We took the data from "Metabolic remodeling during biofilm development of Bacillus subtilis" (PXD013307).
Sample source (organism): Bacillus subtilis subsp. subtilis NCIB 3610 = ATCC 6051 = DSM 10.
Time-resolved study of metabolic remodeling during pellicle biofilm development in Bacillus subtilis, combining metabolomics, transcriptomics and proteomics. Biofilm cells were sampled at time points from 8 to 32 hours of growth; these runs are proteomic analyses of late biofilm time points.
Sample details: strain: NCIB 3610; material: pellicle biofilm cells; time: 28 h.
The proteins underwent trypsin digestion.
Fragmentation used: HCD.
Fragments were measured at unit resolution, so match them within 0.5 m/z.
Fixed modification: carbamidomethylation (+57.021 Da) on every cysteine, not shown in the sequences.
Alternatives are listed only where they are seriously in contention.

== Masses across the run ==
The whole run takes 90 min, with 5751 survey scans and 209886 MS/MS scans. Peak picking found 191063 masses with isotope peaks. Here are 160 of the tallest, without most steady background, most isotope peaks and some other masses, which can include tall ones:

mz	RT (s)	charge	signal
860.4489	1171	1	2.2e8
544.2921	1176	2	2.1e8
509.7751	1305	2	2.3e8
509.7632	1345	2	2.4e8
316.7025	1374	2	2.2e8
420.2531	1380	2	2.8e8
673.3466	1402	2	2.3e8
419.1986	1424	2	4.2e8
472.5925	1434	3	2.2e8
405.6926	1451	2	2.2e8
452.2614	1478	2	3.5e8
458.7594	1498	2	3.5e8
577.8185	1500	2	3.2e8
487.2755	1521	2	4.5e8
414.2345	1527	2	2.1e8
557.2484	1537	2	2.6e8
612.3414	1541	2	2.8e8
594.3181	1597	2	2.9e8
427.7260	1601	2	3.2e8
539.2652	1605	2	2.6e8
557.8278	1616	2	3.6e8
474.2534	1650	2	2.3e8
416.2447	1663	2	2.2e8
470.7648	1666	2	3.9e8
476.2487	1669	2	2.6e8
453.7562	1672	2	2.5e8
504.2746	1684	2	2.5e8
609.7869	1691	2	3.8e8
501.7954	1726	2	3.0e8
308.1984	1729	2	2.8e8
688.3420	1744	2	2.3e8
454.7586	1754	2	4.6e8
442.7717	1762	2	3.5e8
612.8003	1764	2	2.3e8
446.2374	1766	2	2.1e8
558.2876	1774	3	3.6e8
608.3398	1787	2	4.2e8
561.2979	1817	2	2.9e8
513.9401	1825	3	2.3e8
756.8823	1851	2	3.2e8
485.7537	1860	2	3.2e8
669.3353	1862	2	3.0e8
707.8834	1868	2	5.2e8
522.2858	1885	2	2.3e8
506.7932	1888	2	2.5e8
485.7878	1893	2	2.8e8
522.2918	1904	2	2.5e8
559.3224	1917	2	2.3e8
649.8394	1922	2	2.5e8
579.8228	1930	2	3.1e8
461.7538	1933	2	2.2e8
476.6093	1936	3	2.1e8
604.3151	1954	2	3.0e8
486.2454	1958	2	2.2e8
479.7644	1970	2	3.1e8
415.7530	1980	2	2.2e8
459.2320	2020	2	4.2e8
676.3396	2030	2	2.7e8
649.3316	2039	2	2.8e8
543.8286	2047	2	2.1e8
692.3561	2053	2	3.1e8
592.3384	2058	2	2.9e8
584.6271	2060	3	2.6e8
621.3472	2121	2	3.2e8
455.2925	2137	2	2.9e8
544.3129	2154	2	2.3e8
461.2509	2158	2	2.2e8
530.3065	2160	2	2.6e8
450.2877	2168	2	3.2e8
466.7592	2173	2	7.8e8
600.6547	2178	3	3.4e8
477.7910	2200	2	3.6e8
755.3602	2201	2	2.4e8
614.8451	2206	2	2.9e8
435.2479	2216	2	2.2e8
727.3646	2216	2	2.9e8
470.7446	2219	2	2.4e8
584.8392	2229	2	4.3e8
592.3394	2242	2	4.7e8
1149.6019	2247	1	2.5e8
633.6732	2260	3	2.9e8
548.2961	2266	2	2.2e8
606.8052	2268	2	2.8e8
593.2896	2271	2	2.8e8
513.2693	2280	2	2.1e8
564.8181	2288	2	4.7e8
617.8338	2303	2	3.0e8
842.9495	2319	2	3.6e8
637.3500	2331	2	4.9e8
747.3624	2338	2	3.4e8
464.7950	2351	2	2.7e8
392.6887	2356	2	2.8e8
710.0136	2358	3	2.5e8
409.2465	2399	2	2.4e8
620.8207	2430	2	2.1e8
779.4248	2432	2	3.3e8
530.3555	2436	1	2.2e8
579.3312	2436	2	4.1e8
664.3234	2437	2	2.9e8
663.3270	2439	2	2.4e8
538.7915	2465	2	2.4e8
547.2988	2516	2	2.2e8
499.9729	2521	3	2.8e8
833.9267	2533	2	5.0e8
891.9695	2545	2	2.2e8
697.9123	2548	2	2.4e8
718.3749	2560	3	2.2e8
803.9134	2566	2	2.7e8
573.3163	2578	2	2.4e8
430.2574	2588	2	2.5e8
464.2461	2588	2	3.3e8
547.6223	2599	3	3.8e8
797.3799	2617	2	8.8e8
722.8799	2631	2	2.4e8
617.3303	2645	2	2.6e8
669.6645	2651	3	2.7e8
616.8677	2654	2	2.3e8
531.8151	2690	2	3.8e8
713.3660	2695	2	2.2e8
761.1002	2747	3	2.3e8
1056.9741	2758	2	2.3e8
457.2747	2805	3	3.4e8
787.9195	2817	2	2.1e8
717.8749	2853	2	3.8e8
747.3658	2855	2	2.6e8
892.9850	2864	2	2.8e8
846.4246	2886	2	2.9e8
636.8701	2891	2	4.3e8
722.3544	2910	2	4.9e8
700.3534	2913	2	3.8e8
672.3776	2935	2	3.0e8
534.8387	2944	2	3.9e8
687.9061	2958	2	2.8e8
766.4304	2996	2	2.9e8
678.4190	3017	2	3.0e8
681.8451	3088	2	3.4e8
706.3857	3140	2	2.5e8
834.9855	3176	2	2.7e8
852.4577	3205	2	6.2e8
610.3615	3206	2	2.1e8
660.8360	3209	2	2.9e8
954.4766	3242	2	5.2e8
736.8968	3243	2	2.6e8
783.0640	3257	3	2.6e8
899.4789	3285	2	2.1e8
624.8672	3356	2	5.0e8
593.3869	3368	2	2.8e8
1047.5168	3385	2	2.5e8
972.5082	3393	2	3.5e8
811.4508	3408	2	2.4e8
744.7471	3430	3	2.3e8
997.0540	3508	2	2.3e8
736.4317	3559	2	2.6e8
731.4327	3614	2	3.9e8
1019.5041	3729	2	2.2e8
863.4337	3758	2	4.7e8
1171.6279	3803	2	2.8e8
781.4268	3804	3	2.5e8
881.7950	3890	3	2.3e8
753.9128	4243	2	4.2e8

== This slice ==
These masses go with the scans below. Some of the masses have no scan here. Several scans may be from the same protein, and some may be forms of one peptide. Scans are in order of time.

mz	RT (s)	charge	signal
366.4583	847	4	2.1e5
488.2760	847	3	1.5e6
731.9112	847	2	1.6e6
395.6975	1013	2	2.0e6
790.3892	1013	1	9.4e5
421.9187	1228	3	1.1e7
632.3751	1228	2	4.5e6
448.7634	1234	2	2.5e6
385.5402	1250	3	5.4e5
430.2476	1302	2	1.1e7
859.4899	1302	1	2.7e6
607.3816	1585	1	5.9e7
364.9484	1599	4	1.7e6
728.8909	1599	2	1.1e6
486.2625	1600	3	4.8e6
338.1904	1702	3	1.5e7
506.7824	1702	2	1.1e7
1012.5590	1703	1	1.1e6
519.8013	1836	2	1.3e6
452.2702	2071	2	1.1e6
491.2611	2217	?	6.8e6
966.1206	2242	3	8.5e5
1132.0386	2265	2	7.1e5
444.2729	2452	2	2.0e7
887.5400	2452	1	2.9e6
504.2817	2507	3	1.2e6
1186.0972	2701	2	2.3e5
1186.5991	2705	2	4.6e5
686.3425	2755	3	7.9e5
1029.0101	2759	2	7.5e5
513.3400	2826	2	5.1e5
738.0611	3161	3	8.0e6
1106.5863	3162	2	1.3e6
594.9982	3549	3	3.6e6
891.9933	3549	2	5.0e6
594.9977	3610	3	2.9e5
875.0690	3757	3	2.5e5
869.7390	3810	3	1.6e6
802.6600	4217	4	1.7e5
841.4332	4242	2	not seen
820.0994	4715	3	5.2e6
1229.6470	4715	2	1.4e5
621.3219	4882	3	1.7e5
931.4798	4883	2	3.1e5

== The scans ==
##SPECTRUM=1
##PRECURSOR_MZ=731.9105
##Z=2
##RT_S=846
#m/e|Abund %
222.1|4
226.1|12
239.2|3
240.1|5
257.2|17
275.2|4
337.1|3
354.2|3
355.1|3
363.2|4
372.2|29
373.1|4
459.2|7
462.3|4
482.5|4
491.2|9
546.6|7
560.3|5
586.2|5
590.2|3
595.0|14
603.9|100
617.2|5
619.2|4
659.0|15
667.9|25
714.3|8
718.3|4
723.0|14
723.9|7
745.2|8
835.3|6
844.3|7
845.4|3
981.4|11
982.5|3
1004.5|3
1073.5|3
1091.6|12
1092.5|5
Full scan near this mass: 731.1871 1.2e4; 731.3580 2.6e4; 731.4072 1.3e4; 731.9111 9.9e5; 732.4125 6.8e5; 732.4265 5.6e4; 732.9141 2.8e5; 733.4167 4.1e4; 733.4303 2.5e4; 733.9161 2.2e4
Candidate: KKPQHVQSASPQK (almost certain)
Assigned peaks: y2 +QK at 275.2; y3 +P at 372.2; y4 +S at 459.2; y6 +SA at 617.2; y7 +Q at 745.2; y8 +V at 844.3; y9 +H at 981.4; y9++ at 491.2; y11++ +PQ at 603.9; y12++ +K at 667.9; b2 +KK at 257.2; b5 +PQH at 619.2; b6 +V at 718.3; b9 +QSA at 1004.5; b10 +S at 1091.6; b2-H2O at 239.2; b2-NH3 at 240.1; b3-NH3 at 337.1; b10-H2O at 1073.5; b11++ or y11-H2O++ at 595.0; b12++ or y12-H2O++ at 659.0; parent-H2O++ at 723.0; y8 13C at 845.4; y9 13C at 982.5

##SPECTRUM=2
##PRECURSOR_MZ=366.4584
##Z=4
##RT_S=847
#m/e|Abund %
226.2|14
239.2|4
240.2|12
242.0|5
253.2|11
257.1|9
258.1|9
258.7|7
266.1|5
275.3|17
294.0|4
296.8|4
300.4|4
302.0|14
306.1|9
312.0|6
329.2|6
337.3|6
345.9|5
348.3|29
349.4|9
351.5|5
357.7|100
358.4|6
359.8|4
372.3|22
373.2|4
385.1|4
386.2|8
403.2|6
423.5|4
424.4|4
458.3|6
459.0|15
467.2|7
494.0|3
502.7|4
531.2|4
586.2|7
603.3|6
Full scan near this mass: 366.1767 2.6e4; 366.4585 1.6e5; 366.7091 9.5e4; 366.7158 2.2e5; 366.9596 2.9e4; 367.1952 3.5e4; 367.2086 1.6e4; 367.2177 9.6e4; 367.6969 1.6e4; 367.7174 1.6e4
The same neutral mass as scan 1, at another charge and at about the same time. Recurring here: that scan's b2, y2 and y3.
Candidate: KKPQHVQSASPQK (almost certain)
Assigned peaks: y2 +QK at 275.3; y3 +P at 372.3; b2 +KK at 257.1; y2-NH3 at 258.1; b2-NH3 or b6+++ at 240.2

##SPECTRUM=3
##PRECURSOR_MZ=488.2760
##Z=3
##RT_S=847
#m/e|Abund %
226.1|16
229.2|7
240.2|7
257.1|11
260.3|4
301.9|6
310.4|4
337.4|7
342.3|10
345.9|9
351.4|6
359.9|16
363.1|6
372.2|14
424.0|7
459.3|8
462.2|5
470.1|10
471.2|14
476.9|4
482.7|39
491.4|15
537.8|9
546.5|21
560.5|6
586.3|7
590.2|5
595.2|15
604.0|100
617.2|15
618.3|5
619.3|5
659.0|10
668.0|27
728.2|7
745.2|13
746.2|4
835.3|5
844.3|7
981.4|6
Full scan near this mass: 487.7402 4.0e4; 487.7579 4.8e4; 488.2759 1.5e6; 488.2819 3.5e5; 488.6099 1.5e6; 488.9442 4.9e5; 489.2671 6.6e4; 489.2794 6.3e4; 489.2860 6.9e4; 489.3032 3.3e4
Same neutral mass as scan 1, at another charge and at about the same time. Shared peaks include that scan's y4, y6, y7, y8, y9, y9++, y11++ and y12++.
Candidate: KKPQHVQSASPQK (almost certain)
Assigned peaks: y3 +PQK at 372.2; y4 +S at 459.3; y6 +SA at 617.2; y7 +Q at 745.2; y8 +V at 844.3; y9 +H at 981.4; y9++ at 491.4; y11++ +PQ at 604.0; y12++ +K at 668.0; b2 +KK at 257.1; b5++ +PQH at 310.4; b6++ +V at 359.9; b7++ +Q at 424.0; a2 at 229.2; b10-NH3++ or b10-H2O++ at 537.8; b10++ or y10-H2O++ at 546.5; b12++ or y12-H2O++ at 659.0; y6 13C at 618.3; y7 13C at 746.2

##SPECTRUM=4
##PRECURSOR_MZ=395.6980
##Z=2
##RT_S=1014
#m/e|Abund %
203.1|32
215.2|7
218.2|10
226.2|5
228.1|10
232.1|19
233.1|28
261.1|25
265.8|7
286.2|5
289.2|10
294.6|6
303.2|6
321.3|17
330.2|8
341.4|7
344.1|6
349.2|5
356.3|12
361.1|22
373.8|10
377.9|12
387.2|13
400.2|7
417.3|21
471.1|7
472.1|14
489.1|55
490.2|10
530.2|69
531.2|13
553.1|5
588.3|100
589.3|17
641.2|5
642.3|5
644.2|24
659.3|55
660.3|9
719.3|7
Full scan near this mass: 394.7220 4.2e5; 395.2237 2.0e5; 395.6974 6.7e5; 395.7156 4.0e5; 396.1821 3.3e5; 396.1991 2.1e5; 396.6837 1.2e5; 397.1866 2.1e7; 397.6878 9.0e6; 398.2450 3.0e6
Candidate: AMVQEGR (almost certain)
Assigned peaks: y2 +GR at 232.1; y3 +E at 361.1; y4 +Q at 489.1; y5 +V at 588.3; y5++ at 294.6; y6 +M at 719.3; b2 +AM at 203.1; y3-NH3 at 344.1; y4-H2O at 471.1; y4 13C at 490.2; y5 13C at 589.3

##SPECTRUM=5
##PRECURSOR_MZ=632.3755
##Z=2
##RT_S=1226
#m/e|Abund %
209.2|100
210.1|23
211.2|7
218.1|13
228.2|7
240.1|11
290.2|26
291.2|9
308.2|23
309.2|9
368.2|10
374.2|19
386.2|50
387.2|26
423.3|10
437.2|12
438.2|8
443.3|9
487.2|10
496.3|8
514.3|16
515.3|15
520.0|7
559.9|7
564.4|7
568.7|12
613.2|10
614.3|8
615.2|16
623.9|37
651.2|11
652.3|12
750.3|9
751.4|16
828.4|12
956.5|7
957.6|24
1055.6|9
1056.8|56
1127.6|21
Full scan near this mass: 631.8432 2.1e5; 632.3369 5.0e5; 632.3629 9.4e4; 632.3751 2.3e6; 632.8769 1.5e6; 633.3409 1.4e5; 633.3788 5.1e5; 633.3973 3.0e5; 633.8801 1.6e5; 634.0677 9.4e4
Candidate: HAVETIVKPAAK (almost certain)
Assigned peaks: y2 +AK at 218.1; y4 +PA at 386.2; y5 +K at 514.3; y6 +V at 613.2; y9 +ETI at 956.5; y10 +V at 1055.6; b2 +HA at 209.2; b3 +V at 308.2; b4 +E at 437.2; b6 +TI at 651.2; b7 +V at 750.3; y4-H2O at 368.2; y5-H2O at 496.3; b3-H2O at 290.2; b9-H2O at 957.6

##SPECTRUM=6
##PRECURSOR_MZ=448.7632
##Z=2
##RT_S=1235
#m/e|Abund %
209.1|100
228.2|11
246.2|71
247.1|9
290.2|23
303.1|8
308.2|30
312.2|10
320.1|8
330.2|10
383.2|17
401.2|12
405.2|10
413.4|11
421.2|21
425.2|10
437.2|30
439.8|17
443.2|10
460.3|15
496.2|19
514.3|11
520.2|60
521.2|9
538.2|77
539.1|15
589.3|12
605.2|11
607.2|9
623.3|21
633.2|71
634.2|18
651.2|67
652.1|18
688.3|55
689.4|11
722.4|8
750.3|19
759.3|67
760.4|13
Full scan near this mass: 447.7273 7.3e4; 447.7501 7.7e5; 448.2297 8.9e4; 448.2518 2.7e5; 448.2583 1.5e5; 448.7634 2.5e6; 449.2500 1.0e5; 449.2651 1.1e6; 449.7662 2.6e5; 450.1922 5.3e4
Compared with scan 5, the neutral mass is about 367.22 Da lighter. Shared peaks include that scan's b2, b3, b4, b6 and b7. Moved by the same mass: that scan's y6 to 246.2 (y2 here), y9 to 589.3 (y5 here), y10 to 688.3 (y6 here).
Candidate: HAVETIVK (almost certain)
Assigned peaks: y2 +VK at 246.2; y4 +TI at 460.3; y5 +E at 589.3; y6 +V at 688.3; y7 +A at 759.3; b2 +HA at 209.1; b3 +V at 308.2; b4 +E at 437.2; b5 +T at 538.2; b6 +I at 651.2; b7 +V at 750.3; y2-H2O at 228.2; y4-NH3 at 443.2; b3-H2O at 290.2; b5-H2O at 520.2; b6-H2O at 633.2; a7 at 722.4; parent-H2O++ at 439.8; b5-H2O 13C at 521.2; b5 13C at 539.1; b6-H2O 13C at 634.2; b6 13C at 652.1; y6 13C at 689.4; y7 13C at 760.4

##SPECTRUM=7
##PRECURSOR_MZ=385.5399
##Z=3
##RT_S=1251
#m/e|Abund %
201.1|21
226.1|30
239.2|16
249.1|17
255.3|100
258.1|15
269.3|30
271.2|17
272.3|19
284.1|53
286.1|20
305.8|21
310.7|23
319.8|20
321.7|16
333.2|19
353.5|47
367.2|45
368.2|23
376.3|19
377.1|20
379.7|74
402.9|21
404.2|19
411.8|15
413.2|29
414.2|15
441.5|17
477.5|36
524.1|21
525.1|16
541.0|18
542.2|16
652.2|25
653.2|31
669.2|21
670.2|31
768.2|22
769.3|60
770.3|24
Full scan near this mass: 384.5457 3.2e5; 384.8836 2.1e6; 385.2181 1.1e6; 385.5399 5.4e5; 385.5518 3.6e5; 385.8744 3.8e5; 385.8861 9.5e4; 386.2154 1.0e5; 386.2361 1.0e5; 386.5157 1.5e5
Candidate: GGREHTLAWK (almost certain)
Assigned peaks: y2 +WK at 333.2; y3 +A at 404.2; b3 +GGR at 271.2; b5++ +EH at 269.3; b6++ +T at 319.8; b7++ +L at 376.3; b8++ +A at 411.8; b6-H2O++ at 310.7; b8-H2O++ at 402.9; parent-H2O+++ at 379.7

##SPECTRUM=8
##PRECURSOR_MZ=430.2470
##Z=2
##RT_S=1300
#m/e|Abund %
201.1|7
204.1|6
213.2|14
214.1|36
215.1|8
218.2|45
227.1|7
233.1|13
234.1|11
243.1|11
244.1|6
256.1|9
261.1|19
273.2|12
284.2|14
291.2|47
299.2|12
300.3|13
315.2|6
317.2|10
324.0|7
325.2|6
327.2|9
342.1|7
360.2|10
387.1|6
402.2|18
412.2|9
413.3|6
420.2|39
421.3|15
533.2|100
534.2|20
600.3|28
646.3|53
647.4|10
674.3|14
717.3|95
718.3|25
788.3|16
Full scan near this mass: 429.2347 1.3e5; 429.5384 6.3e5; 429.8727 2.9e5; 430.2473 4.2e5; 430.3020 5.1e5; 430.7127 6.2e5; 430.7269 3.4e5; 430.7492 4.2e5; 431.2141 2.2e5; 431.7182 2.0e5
Candidate: AAAIIEGSK (almost certain)
Assigned peaks: y2 +SK at 234.1; y3 +G at 291.2; y4 +E at 420.2; y5 +I at 533.2; y6 +I at 646.3; y7 +A at 717.3; y8 +A at 788.3; b3 +AAA at 214.1; b4 +I at 327.2; y3-H2O at 273.2; y4-H2O at 402.2; a4 at 299.2; a5 at 412.2; y5 13C at 534.2; y6 13C at 647.4; y7 13C at 718.3

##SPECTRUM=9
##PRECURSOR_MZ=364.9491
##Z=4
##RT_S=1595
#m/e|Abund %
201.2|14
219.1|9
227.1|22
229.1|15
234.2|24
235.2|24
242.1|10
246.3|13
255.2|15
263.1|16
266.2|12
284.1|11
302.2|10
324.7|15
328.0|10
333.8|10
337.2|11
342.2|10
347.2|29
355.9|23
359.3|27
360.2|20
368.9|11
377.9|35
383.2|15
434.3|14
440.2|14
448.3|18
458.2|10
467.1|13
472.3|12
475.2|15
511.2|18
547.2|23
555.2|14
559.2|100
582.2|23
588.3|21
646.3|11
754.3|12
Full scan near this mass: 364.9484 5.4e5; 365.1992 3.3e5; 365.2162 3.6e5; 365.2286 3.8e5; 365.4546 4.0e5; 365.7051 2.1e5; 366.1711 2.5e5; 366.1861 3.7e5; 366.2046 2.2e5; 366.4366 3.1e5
Candidate: VYPMVIAQDHKR (almost certain)
Assigned peaks: y3 +HKR at 440.2; y4 +D at 555.2; y6 +AQ at 754.3; y6++ at 377.9; y7++ +I at 434.3; b2 +VY at 263.1; b3-H2O or y5++ at 342.2

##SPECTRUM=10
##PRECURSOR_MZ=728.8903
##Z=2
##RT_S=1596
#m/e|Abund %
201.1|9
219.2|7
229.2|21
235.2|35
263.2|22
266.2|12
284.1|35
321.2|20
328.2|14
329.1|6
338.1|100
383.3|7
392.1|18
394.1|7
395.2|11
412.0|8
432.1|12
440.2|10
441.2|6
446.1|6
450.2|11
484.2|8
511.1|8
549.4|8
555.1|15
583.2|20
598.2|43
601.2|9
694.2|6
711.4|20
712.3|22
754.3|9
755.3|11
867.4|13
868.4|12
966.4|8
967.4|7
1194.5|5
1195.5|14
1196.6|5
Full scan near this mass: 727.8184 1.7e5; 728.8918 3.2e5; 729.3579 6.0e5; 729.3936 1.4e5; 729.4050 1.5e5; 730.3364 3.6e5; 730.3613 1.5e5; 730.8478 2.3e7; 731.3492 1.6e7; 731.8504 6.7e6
Same neutral mass as scan 9, at another charge and at about the same time. The peaks in common include that scan's b2, y3, y4 and y6.
Candidate: VYPMVIAQDHKR (almost certain)
Assigned peaks: y3 +HKR at 440.2; y4 +D at 555.1; y6 +AQ at 754.3; y7 +I at 867.4; y8 +V at 966.4; y8++ at 484.2; y9++ +M at 549.4; y10 +P at 1194.5; y10++ at 598.2; b2 +VY at 263.2; a2 at 235.2

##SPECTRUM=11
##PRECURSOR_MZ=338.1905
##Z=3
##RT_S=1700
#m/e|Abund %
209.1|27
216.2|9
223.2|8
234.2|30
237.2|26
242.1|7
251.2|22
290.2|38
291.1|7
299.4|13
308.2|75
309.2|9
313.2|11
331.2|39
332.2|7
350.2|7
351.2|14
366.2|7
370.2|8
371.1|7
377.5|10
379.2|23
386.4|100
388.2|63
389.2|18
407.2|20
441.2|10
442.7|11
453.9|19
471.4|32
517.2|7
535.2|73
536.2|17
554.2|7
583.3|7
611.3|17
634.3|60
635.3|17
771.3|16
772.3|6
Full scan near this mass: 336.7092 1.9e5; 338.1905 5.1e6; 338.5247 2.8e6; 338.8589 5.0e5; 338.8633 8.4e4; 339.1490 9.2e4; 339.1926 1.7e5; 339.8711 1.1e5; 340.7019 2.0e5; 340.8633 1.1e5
Candidate: AGLHVFGPSK (almost certain)
Assigned peaks: y2 +SK at 234.2; y3 +P at 331.2; y4 +G at 388.2; y5 +F at 535.2; y6 +V at 634.3; y7 +H at 771.3; y7++ at 386.4; y8++ +L at 442.7; y9++ +G at 471.4; b3 +AGL at 242.1; b4 +H at 379.2; y2-H2O at 216.2; y4-H2O at 370.2; y5-H2O at 517.2; a4 at 351.2; b6++ or y3-H2O at 313.2; y4 13C at 389.2; y5 13C at 536.2; y6 13C at 635.3; y7 13C at 772.3

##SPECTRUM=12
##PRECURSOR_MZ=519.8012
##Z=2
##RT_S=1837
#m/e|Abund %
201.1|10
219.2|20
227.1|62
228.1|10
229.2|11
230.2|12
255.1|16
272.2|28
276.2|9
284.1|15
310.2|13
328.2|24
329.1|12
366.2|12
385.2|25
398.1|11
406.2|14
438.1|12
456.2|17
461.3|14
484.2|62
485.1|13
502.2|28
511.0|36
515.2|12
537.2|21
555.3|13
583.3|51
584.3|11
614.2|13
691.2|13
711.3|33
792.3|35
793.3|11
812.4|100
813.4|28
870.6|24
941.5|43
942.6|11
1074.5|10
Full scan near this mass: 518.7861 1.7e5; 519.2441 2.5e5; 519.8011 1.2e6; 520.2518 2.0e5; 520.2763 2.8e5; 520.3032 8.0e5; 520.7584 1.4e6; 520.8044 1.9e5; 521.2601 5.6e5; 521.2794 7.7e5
Candidate: PETQVVLPR (almost certain)
Assigned peaks: y2 +PR at 272.2; y3 +L at 385.2; y4 +V at 484.2; y5 +V at 583.3; y6 +Q at 711.3; y7 +T at 812.4; y8 +E at 941.5; b2 +PE at 227.1; b3 +T at 328.2; b4 +Q at 456.2; b5 +V at 555.3; y2-NH3 at 255.1; b3-H2O at 310.2; b4-H2O at 438.1; b5-H2O at 537.2; parent-H2O++ at 511.0; y4 13C at 485.1; y5 13C at 584.3; y7 13C at 813.4; y8 13C at 942.6

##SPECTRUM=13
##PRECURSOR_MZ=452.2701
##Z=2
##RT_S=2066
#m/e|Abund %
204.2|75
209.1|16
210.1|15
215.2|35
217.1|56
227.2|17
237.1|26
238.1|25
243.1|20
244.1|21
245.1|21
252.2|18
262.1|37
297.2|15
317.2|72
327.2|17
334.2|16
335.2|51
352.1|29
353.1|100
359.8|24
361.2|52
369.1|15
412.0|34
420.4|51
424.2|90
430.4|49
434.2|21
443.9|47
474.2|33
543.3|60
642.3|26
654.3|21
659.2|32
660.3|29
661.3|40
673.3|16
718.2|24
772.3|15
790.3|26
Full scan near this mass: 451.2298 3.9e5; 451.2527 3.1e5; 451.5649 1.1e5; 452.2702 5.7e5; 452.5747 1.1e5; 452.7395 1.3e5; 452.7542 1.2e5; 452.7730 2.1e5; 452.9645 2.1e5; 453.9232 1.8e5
Candidate: M(+15.99)NVLIIGK (almost certain)
Assigned peaks: y2 +GK at 204.2; y3 +I at 317.2; y4 +I at 430.4; y5 +L at 543.3; y6 +V at 642.3; b2 +M(+15.99)N at 262.1; b3 +V at 361.2; b4 +L at 474.2; b2-H2O at 244.1; b2-NH3 at 245.1

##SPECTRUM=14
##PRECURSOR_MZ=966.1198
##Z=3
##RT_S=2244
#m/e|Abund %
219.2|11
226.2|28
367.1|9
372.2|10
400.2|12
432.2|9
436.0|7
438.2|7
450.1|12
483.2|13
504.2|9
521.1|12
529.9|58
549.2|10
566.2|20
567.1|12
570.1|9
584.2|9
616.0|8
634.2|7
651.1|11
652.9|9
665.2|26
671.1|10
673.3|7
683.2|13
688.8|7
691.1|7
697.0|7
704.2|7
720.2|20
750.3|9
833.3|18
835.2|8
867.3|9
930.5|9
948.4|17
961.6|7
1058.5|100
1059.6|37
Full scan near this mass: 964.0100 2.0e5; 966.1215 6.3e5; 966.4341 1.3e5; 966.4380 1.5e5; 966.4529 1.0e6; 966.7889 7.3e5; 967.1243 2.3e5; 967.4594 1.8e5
Candidate: AFDGDKGPNTGGM(+15.99)GAYSPVPQISEETVR (highly likely)
Assigned peaks: y4 at 504.2; y6 +SE at 720.2; y7 +I at 833.3; y8 +Q at 961.6; y9 +P at 1058.5; y9++ at 529.9; b2 +AF at 219.2; b6 at 634.2; b7 +G at 691.1; b15++ at 697.0; b7-H2O at 673.3; y9 13C at 1059.6

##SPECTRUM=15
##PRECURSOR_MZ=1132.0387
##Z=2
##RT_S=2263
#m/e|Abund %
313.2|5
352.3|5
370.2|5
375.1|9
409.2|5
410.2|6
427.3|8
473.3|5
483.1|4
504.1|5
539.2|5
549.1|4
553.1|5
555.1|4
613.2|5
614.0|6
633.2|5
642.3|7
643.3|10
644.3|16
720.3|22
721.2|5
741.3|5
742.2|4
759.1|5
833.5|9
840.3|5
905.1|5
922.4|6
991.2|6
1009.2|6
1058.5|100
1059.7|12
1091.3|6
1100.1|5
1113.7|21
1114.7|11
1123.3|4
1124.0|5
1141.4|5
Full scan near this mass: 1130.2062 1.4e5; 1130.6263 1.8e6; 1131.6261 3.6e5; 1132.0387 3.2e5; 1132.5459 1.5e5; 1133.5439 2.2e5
Compared with scan 14, the neutral mass is about 633.27 Da lighter. The peaks in common include scan 14's y4, y6, y7 and y9.
Candidate: GPNTGGM(+15.99)GAYSPVPQISEETVR (almost certain)
Assigned peaks: y3 +TVR at 375.1; y4 +E at 504.1; y5 +E at 633.2; y6 +S at 720.3; y7 +I at 833.5; y9 +PQ at 1058.5; b4 at 370.2; b5 +G at 427.3; b9 at 759.1; b10 +Y at 922.4; b11 +S at 1009.2; b4-H2O at 352.3; b5-H2O at 409.2; b5-NH3 at 410.2; b7-H2O at 613.2; b9-H2O at 741.3; y6 13C at 721.2; y9 13C at 1059.7

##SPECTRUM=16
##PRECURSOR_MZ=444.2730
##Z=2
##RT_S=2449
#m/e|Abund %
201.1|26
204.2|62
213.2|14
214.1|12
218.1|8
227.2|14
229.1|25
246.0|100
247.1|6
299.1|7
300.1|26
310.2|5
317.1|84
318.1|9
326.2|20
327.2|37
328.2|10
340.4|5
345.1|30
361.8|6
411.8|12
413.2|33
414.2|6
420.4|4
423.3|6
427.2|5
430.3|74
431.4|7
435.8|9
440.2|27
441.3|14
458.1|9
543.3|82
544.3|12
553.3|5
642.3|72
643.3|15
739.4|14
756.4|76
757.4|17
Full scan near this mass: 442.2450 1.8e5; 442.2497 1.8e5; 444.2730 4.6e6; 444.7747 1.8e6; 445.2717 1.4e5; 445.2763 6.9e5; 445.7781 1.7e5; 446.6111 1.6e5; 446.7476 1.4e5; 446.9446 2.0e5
Compared with scan 13, this peptide measures about 15.99 Da lighter. Shared peaks include that scan's y2, y4, y5 and y6. Moved by the same mass: scan 13's b2 to 246.0, b3 to 345.1, b4 to 458.1.
Candidate: MNVLIIGK (almost certain)
Assigned peaks: y2 +GK at 204.2; y4 +II at 430.3; y5 +L at 543.3; y6 +V at 642.3; y7 +N at 756.4; b2 +MN at 246.0; b3 +V at 345.1; b4 +L at 458.1; y3-H2O at 299.1; y3-NH3 at 300.1; y4-NH3 at 413.2; b2-NH3 at 229.1; b4-H2O at 440.2; b5-H2O at 553.3; a2 at 218.1; y3 or a3 at 317.1; y4-NH3 13C at 414.2; y4 13C at 431.4; y5 13C at 544.3; y6 13C at 643.3; y7 13C at 757.4

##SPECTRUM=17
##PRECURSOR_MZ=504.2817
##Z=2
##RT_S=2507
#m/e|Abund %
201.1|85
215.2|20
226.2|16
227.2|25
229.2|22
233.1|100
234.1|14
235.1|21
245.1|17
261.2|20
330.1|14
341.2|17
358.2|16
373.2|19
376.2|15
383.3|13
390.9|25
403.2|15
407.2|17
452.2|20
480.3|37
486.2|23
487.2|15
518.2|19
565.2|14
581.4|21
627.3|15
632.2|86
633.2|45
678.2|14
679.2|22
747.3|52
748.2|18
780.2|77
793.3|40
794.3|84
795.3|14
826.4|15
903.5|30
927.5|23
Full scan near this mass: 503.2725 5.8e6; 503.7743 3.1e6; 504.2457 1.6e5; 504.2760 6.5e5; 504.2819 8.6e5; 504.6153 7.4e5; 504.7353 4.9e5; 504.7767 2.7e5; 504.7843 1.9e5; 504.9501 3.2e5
Candidate: FIDPQFIK (more likely than not)
Assigned peaks: y3 +FIK at 407.2; y5 +PQ at 632.2; y6 +D at 747.3; b2 +FI at 261.2; b3 +D at 376.2; y4-NH3 at 518.2; b3-H2O at 358.2; a2 at 233.1; y5 13C at 633.2

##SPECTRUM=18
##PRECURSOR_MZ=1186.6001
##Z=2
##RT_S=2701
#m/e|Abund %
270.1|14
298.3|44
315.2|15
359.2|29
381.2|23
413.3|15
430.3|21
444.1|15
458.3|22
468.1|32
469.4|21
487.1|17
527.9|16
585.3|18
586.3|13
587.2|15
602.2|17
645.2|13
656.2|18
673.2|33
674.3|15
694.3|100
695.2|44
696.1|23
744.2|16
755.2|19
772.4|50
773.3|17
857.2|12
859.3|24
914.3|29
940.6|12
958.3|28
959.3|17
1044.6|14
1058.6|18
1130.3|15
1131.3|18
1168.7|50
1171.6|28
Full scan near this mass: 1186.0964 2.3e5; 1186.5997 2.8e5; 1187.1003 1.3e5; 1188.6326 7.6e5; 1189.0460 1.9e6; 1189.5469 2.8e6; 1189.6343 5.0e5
Candidate: WKDTAAVSVVLASEGYPESYAK selected as M+1 (almost certain)
Assigned peaks: y3 +YAK at 381.2; y4 +S at 468.1; y6 +PE at 694.3; y7 +Y at 857.2; y8 +G at 914.3; y10 +SE at 1130.3; b2 +WK at 315.2; b3 +D at 430.3; b5 +TA at 602.2; b6 +A at 673.2; b7 +V at 772.4; b8 +S at 859.3; b9 +V at 958.3; b2-NH3 at 298.3; b3-NH3 at 413.3; b5-NH3 at 585.3; b6-NH3 at 656.2; b7-NH3 at 755.2; a6 at 645.2; a7 at 744.2; b6 13C at 674.3; y6 13C at 695.2; b7 13C at 773.3; b9 13C at 959.3

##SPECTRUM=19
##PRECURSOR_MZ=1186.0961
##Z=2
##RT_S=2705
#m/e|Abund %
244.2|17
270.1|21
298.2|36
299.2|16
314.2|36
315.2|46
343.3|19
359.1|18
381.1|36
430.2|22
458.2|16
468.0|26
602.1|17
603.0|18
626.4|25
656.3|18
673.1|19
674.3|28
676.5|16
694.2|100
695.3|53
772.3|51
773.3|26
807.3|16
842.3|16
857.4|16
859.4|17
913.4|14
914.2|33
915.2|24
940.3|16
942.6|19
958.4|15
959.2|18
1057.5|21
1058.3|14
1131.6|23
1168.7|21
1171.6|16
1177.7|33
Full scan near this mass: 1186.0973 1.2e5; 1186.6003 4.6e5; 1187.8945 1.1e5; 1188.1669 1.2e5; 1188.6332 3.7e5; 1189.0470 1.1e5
Candidate: WKDTAAVSVVLASEGYPESYAK (almost certain)
Assigned peaks: y3 +YAK at 381.1; y4 +S at 468.0; y6 +PE at 694.2; y7 +Y at 857.4; y8 +G at 914.2; b2 +WK at 315.2; b3 +D at 430.2; b5 +TA at 602.1; b6 +A at 673.1; b7 +V at 772.3; b8 +S at 859.4; b9 +V at 958.4; b10 +V at 1057.5; b2-NH3 at 298.2; b8-NH3 at 842.3; b9-H2O at 940.3; y6 13C at 695.3; b7 13C at 773.3; y8 13C at 915.2; b10 13C at 1058.3

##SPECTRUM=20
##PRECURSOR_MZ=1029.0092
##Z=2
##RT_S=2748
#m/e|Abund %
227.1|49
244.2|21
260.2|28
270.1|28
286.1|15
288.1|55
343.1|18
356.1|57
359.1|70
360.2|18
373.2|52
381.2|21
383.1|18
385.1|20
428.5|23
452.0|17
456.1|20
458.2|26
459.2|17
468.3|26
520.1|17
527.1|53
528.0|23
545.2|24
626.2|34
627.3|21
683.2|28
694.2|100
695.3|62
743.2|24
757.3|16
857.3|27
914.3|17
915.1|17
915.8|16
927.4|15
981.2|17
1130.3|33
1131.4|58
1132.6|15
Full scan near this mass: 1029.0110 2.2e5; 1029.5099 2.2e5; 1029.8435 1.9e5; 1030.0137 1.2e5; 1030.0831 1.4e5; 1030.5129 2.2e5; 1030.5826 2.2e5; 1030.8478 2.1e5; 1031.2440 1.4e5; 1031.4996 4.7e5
Compared with scan 19, this peptide measures about 314.17 Da lighter. Shared peaks include that scan's y3, y4, y6, y7 and y8. Shifted by that mass: that scan's b5 to 288.1 (b3 here), b6 to 359.1 (b4 here), b7 to 458.2 (b5 here), b8 to 545.2 (b6 here), b10 to 743.2 (b8 here).
Candidate: DTAAVSVVLASEGYPESYAK (almost certain)
Assigned peaks: y3 +YAK at 381.2; y4 +S at 468.3; y6 +PE at 694.2; y7 +Y at 857.3; y8 +G at 914.3; y10 +SE at 1130.3; b3 +DTA at 288.1; b4 +A at 359.1; b5 +V at 458.2; b6 +S at 545.2; b8 +VV at 743.2; b10 +LA at 927.4; b3-H2O at 270.1; b6-H2O at 527.1; b7-H2O at 626.2; a3 at 260.2; b4 13C at 360.2; b6-H2O 13C at 528.0

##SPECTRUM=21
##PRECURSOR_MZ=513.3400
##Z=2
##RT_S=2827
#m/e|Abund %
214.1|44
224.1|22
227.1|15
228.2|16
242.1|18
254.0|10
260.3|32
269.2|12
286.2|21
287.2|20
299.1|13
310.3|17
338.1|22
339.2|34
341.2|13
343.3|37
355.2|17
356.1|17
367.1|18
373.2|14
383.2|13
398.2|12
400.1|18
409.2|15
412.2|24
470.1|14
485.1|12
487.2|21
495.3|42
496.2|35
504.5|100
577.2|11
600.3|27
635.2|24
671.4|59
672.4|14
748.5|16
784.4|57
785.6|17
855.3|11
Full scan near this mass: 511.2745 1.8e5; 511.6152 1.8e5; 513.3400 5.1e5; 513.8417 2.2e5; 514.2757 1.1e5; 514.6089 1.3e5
Candidate: QIIAINIIK (almost certain)
Assigned peaks: y2 +IK at 260.3; y3 +I at 373.2; y4 +N at 487.2; y5 +I at 600.3; y6 +A at 671.4; y7 +I at 784.4; b2 +QI at 242.1; b3 +I at 355.2; b2-H2O at 224.1; b3-NH3 at 338.1; b4-NH3 at 409.2; b6-H2O at 635.2; b7-H2O at 748.5; a2 at 214.1; a4 at 398.2; parent-H2O++ at 504.5; y6 13C at 672.4; y7 13C at 785.6

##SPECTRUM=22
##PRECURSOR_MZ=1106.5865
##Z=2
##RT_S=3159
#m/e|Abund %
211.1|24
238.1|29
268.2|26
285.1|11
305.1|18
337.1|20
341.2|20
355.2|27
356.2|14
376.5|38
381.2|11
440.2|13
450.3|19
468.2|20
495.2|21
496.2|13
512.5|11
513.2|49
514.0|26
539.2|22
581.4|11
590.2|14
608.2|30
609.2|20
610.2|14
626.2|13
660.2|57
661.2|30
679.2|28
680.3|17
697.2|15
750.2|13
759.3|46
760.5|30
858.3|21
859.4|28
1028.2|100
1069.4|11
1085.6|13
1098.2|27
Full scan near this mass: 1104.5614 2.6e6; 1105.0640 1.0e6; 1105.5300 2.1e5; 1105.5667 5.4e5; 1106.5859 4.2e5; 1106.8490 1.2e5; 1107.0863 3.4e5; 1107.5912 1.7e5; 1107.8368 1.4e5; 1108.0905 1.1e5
Candidate: GTPIGSLAAETEQVVVFHAGTK (highly likely)
Assigned peaks: y3 +GTK at 305.1; y6 +FHA at 660.2; y7 +V at 759.3; y8 +V at 858.3; y10 +QV at 1085.6; b7 at 626.2; b8 +A at 697.2; b3-H2O at 238.1; b7-H2O at 608.2; b8-H2O at 679.2; a4 at 341.2; b6-H2O or y5-H2O at 495.2; y5 or b6 at 513.2; y6 13C at 661.2

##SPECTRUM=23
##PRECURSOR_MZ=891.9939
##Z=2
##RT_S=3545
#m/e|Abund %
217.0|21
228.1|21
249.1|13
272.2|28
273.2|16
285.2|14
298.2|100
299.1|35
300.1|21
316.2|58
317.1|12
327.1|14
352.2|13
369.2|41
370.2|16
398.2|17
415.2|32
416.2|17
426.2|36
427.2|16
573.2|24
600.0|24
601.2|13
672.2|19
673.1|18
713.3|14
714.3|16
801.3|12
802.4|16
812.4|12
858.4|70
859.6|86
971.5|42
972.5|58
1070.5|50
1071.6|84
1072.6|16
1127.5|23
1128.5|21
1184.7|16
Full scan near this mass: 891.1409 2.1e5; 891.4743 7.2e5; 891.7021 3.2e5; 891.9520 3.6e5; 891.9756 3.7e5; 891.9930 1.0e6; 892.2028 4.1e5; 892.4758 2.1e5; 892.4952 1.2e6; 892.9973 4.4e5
Candidate: DTVVQGIVLGEVFGPPR (almost certain)
Assigned peaks: y2 +PR at 272.2; y3 +P at 369.2; y4 +G at 426.2; y5 +F at 573.2; y6 +V at 672.2; y7 +E at 801.3; y8 +G at 858.4; y9 +L at 971.5; y10 +V at 1070.5; b2 +DT at 217.0; b3 +V at 316.2; b4 +V at 415.2; b7 +QGI at 713.3; b8 +V at 812.4; y3-NH3 at 352.2; b3-H2O at 298.2

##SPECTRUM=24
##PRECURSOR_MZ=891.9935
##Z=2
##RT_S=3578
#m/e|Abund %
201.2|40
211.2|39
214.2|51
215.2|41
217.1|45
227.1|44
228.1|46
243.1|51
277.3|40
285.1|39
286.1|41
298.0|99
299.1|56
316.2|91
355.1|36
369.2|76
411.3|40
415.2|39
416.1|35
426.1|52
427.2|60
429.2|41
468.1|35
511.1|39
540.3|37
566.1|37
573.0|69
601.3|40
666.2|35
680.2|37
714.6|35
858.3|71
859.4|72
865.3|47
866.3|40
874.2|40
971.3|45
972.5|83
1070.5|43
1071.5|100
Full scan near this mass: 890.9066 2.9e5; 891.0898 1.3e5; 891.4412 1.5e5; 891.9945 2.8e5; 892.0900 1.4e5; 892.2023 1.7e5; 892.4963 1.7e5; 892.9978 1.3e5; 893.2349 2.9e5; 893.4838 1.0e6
The same precursor as scan 23. The peaks in common include that scan's b2, b3, b4, y3, y4, y8, y9 and y10.
Candidate: DTVVQGIVLGEVFGPPR (almost certain)
Assigned peaks: y3 +PPR at 369.2; y4 +G at 426.1; y8 at 858.3; y9 +L at 971.3; y10 +V at 1070.5; b2 +DT at 217.1; b3 +V at 316.2; b4 +V at 415.2; b3-H2O at 298.0

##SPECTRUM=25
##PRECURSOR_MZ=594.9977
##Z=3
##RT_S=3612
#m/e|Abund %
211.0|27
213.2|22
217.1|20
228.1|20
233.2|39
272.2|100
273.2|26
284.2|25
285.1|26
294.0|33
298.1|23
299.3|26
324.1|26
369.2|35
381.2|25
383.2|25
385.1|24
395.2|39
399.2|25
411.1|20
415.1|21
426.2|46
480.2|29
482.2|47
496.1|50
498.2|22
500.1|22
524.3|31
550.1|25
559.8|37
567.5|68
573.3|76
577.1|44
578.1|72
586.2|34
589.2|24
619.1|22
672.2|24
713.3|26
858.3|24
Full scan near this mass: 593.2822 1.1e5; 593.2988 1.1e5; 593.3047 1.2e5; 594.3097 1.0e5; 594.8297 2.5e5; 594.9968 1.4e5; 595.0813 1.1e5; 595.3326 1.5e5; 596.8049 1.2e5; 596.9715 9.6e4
The same neutral mass as scan 24, in a different charge state. The peaks in common include that scan's b2, b4, y3, y4 and y8.
Candidate: DTVVQGIVLGEVFGPPR (almost certain)
Assigned peaks: y2 +PR at 272.2; y3 +P at 369.2; y4 +G at 426.2; y5 +F at 573.3; y6 +V at 672.2; y8 +GE at 858.3; b2 +DT at 217.1; b4 +VV at 415.1; b7 +QGI at 713.3; b3-H2O at 298.1; parent-H2O+++ at 589.2

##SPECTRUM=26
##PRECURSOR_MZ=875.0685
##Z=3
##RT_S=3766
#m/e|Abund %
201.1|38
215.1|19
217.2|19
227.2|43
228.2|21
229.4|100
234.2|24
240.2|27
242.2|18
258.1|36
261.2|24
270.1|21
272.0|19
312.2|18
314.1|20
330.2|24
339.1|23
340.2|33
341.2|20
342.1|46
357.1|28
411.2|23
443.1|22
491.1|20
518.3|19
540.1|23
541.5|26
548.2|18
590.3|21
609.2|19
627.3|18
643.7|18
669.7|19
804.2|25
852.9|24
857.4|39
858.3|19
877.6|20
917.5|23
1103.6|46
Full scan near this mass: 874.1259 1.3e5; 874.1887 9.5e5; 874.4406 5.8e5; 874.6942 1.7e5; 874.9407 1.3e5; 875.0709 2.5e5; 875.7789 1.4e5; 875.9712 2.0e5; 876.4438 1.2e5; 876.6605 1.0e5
Candidate: GVTVAM(+15.99)TEEEAIACLHDFLEDEK (about even)
Assigned peaks: b3 +GVT at 258.1; b4 +V at 357.1; b3-H2O at 240.2

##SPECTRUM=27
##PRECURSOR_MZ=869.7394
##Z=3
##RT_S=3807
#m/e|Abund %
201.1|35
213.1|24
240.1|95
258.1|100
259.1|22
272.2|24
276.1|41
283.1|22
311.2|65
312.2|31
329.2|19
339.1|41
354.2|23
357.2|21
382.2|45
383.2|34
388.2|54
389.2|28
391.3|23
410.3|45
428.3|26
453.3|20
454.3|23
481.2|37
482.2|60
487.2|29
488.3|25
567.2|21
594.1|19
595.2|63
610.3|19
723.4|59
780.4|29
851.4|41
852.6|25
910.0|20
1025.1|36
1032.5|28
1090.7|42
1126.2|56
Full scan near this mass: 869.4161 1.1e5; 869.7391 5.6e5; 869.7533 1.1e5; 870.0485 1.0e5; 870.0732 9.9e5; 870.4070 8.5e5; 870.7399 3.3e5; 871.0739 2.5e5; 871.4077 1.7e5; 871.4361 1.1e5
Candidate: GVTVAMTEEEAIACLHDFLEDEK (highly likely)
Assigned peaks: y2 +EK at 276.1; y3 +D at 391.3; y6 +FLE at 780.4; y8 +HD at 1032.5; y15++ at 910.0; y17++ +TE at 1025.1; y18++ +M at 1090.7; y19++ +A at 1126.2; b3 +GVT at 258.1; b4 +V at 357.2; b5 +A at 428.3; b3-H2O at 240.1; b4-H2O at 339.1; a4 at 329.2

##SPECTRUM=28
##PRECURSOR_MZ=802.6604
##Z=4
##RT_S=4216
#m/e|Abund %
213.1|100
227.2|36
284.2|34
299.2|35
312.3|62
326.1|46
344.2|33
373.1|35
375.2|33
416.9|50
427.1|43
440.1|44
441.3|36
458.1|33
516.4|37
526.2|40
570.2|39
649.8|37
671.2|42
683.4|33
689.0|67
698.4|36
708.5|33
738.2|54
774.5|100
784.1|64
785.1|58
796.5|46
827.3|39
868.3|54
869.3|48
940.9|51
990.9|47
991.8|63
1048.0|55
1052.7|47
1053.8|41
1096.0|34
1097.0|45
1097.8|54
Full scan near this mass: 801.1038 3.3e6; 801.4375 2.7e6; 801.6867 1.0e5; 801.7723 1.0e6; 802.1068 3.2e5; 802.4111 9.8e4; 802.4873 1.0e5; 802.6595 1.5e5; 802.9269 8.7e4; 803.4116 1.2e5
Candidate: no peptide assigned

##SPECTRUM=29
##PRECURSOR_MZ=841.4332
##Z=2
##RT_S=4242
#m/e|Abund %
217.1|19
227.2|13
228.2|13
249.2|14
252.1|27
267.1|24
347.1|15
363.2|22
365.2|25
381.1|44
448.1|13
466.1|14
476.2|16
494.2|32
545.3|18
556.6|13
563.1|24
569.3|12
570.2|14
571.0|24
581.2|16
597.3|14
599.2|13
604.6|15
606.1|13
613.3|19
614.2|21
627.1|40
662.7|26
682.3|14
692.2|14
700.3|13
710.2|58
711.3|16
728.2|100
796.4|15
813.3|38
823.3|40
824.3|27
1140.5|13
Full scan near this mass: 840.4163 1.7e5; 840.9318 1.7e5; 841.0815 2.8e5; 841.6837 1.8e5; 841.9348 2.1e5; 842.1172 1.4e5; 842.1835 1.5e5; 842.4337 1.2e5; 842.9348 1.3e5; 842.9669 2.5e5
Candidate: no confident match

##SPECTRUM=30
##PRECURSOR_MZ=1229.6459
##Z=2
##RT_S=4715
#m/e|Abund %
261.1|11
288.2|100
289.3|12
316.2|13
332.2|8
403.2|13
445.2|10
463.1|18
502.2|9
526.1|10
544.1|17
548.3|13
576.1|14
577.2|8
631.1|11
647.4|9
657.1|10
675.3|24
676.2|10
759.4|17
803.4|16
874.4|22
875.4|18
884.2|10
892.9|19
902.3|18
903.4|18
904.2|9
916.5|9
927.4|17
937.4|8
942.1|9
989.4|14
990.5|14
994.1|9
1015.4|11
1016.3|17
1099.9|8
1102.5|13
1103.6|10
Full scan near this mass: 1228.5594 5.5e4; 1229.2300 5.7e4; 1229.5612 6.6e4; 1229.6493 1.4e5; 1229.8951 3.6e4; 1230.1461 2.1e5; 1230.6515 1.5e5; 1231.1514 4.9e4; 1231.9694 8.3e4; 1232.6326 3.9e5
Candidate: MESDLVQVLLDLLDDKEVDLR (almost certain)
Assigned peaks: y2 +LR at 288.2; y3 +D at 403.2; y4 +V at 502.2; y6 +KE at 759.4; y8 +DD at 989.4; y9 +L at 1102.5; y16++ at 942.1; y19++ +SDL at 1099.9; b2 +ME at 261.1; b4 +SD at 463.1; b5 +L at 576.1; b6 +V at 675.3; b7 +Q at 803.4; b8 +V at 902.3; b9 +L at 1015.4; b4-H2O at 445.2; a5 at 548.3; y7 or a8 at 874.4; b6 13C at 676.2; y9 13C at 1103.6

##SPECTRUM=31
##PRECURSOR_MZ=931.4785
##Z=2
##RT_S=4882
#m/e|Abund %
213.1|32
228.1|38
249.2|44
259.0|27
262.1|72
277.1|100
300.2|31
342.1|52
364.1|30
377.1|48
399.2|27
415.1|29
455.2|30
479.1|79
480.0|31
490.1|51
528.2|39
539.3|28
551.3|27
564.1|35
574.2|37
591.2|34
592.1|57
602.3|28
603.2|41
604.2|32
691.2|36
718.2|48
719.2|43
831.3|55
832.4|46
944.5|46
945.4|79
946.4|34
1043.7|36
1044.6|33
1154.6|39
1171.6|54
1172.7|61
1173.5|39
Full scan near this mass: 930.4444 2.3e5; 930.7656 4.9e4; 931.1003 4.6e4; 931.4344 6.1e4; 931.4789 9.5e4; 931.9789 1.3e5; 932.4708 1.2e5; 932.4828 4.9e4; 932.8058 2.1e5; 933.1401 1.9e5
Candidate: M(+15.99)ESDLVQVLLDLLDDK (almost certain)
Assigned peaks: y2 +DK at 262.1; y3 +D at 377.1; y4 +L at 490.1; y5 +L at 603.2; y6 +D at 718.2; y7 +L at 831.3; y8 +L at 944.5; y9 +V at 1043.7; y10 +Q at 1171.6; b2 +M(+15.99)E at 277.1; b3 +S at 364.1; b4 +D at 479.1; b5 +L at 592.1; b6 +V at 691.2; b2-H2O at 259.0; b5-H2O at 574.2; a5 at 564.1; b4 13C at 480.0

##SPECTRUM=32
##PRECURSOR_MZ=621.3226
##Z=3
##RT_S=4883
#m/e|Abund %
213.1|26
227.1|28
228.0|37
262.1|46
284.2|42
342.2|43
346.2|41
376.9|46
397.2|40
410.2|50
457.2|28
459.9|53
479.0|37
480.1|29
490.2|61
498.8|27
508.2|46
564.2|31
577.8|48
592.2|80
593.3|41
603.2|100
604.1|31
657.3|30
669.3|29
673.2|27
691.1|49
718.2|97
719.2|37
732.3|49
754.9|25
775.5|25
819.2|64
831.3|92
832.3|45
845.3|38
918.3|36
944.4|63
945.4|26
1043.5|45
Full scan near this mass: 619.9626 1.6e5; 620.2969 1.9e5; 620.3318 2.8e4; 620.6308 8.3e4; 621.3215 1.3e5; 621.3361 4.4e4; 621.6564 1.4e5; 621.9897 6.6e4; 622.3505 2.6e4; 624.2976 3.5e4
Same neutral mass as scan 31, in a different charge state and at about the same time. Shared peaks include scan 31's y2, y3, y4, y5, y6, y7, y8 and y9.
Candidate: M(+15.99)ESDLVQVLLDLLDDK (almost certain)
Assigned peaks: y2 +DK at 262.1; y3 +D at 376.9; y4 +L at 490.2; y5 +L at 603.2; y6 +D at 718.2; y7 +L at 831.3; y8 +L at 944.4; y9 +V at 1043.5; b4 at 479.0; b5 +L at 592.2; b6 +V at 691.1; b7 +Q at 819.2; b8 +V at 918.3; b8++ at 459.9; b6-H2O at 673.2; b5 13C at 593.3; y5 13C at 604.1; y6 13C at 719.2; y7 13C at 832.3; y8 13C at 945.4

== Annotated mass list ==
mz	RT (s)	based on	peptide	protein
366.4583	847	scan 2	KKPQHVQSASPQK	yqfB
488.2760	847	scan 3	KKPQHVQSASPQK	yqfB
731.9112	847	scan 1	KKPQHVQSASPQK	yqfB
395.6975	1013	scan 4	AMVQEGR	purD
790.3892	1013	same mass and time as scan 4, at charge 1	AMVQEGR	purD
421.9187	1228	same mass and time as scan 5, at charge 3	HAVETIVKPAAK	purD
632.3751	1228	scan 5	HAVETIVKPAAK	purD
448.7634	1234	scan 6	HAVETIVK	purD
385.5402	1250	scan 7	GGREHTLAWK	purD
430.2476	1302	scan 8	AAAIIEGSK	purD
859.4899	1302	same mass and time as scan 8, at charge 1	AAAIIEGSK	purD
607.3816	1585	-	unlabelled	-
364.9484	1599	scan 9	VYPMVIAQDHKR	purD
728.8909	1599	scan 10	VYPMVIAQDHKR	purD
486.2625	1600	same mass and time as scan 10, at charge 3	VYPMVIAQDHKR	purD
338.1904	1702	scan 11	AGLHVFGPSK	purD
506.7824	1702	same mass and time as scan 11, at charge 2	AGLHVFGPSK	purD
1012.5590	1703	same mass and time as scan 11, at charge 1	AGLHVFGPSK	purD
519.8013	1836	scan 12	PETQVVLPR	purD
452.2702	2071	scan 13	M(+15.99)NVLIIGK	purD
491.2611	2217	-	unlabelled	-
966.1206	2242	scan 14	AFDGDKGPNTGGM(+15.99)GAYSPVPQISEETVR	purD
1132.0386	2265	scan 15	GPNTGGM(+15.99)GAYSPVPQISEETVR	purD
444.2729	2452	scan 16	MNVLIIGK	purD
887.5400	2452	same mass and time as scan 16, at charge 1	MNVLIIGK	purD
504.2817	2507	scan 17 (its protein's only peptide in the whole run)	FIDPQFIK (uncertain)	ggaA, if the peptide is right (rests on one peptide)
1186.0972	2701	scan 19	WKDTAAVSVVLASEGYPESYAK	purD
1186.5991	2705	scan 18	WKDTAAVSVVLASEGYPESYAK selected as M+1	purD
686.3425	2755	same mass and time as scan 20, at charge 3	DTAAVSVVLASEGYPESYAK	purD
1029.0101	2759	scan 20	DTAAVSVVLASEGYPESYAK	purD
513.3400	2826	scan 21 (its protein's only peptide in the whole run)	QIIAINIIK	yopI (rests on one peptide)
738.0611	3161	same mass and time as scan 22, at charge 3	GTPIGSLAAETEQVVVFHAGTK	purD
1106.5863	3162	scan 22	GTPIGSLAAETEQVVVFHAGTK	purD
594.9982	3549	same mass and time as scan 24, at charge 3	DTVVQGIVLGEVFGPPR	yqfB
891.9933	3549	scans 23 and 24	DTVVQGIVLGEVFGPPR	yqfB
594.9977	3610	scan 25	DTVVQGIVLGEVFGPPR	yqfB
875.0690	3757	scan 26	GVTVAM(+15.99)TEEEAIACLHDFLEDEK (uncertain)	purD, if the peptide is right
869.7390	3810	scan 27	GVTVAMTEEEAIACLHDFLEDEK	purD
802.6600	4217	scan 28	unlabelled	-
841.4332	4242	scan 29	unlabelled	-
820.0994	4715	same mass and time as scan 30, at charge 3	MESDLVQVLLDLLDDKEVDLR	purD
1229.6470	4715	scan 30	MESDLVQVLLDLLDDKEVDLR	purD
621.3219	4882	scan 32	M(+15.99)ESDLVQVLLDLLDDK	purD
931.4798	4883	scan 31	M(+15.99)ESDLVQVLLDLLDDK	purD

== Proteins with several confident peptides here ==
- Scans 1, 2, 3, 23, 24 and 25: 2 peptides of Membrane protein YqfB (yqfB, P54467). These scans cover residues 37-49 and 109-125 of its 139 residues.
- Scans 4, 5, 6, 7, 8, 9, 10, 11, 12, 13, 14, 15, 16, 18, 19, 20, 22, 27, 30, 31 and 32: 17 peptides of Phosphoribosylamine--glycine ligase (purD, P12039). These scans cover residues 1-18, 85-103, 152-174, 204-262 and 291-364 of its 422 residues. Scan 26 may belong here too.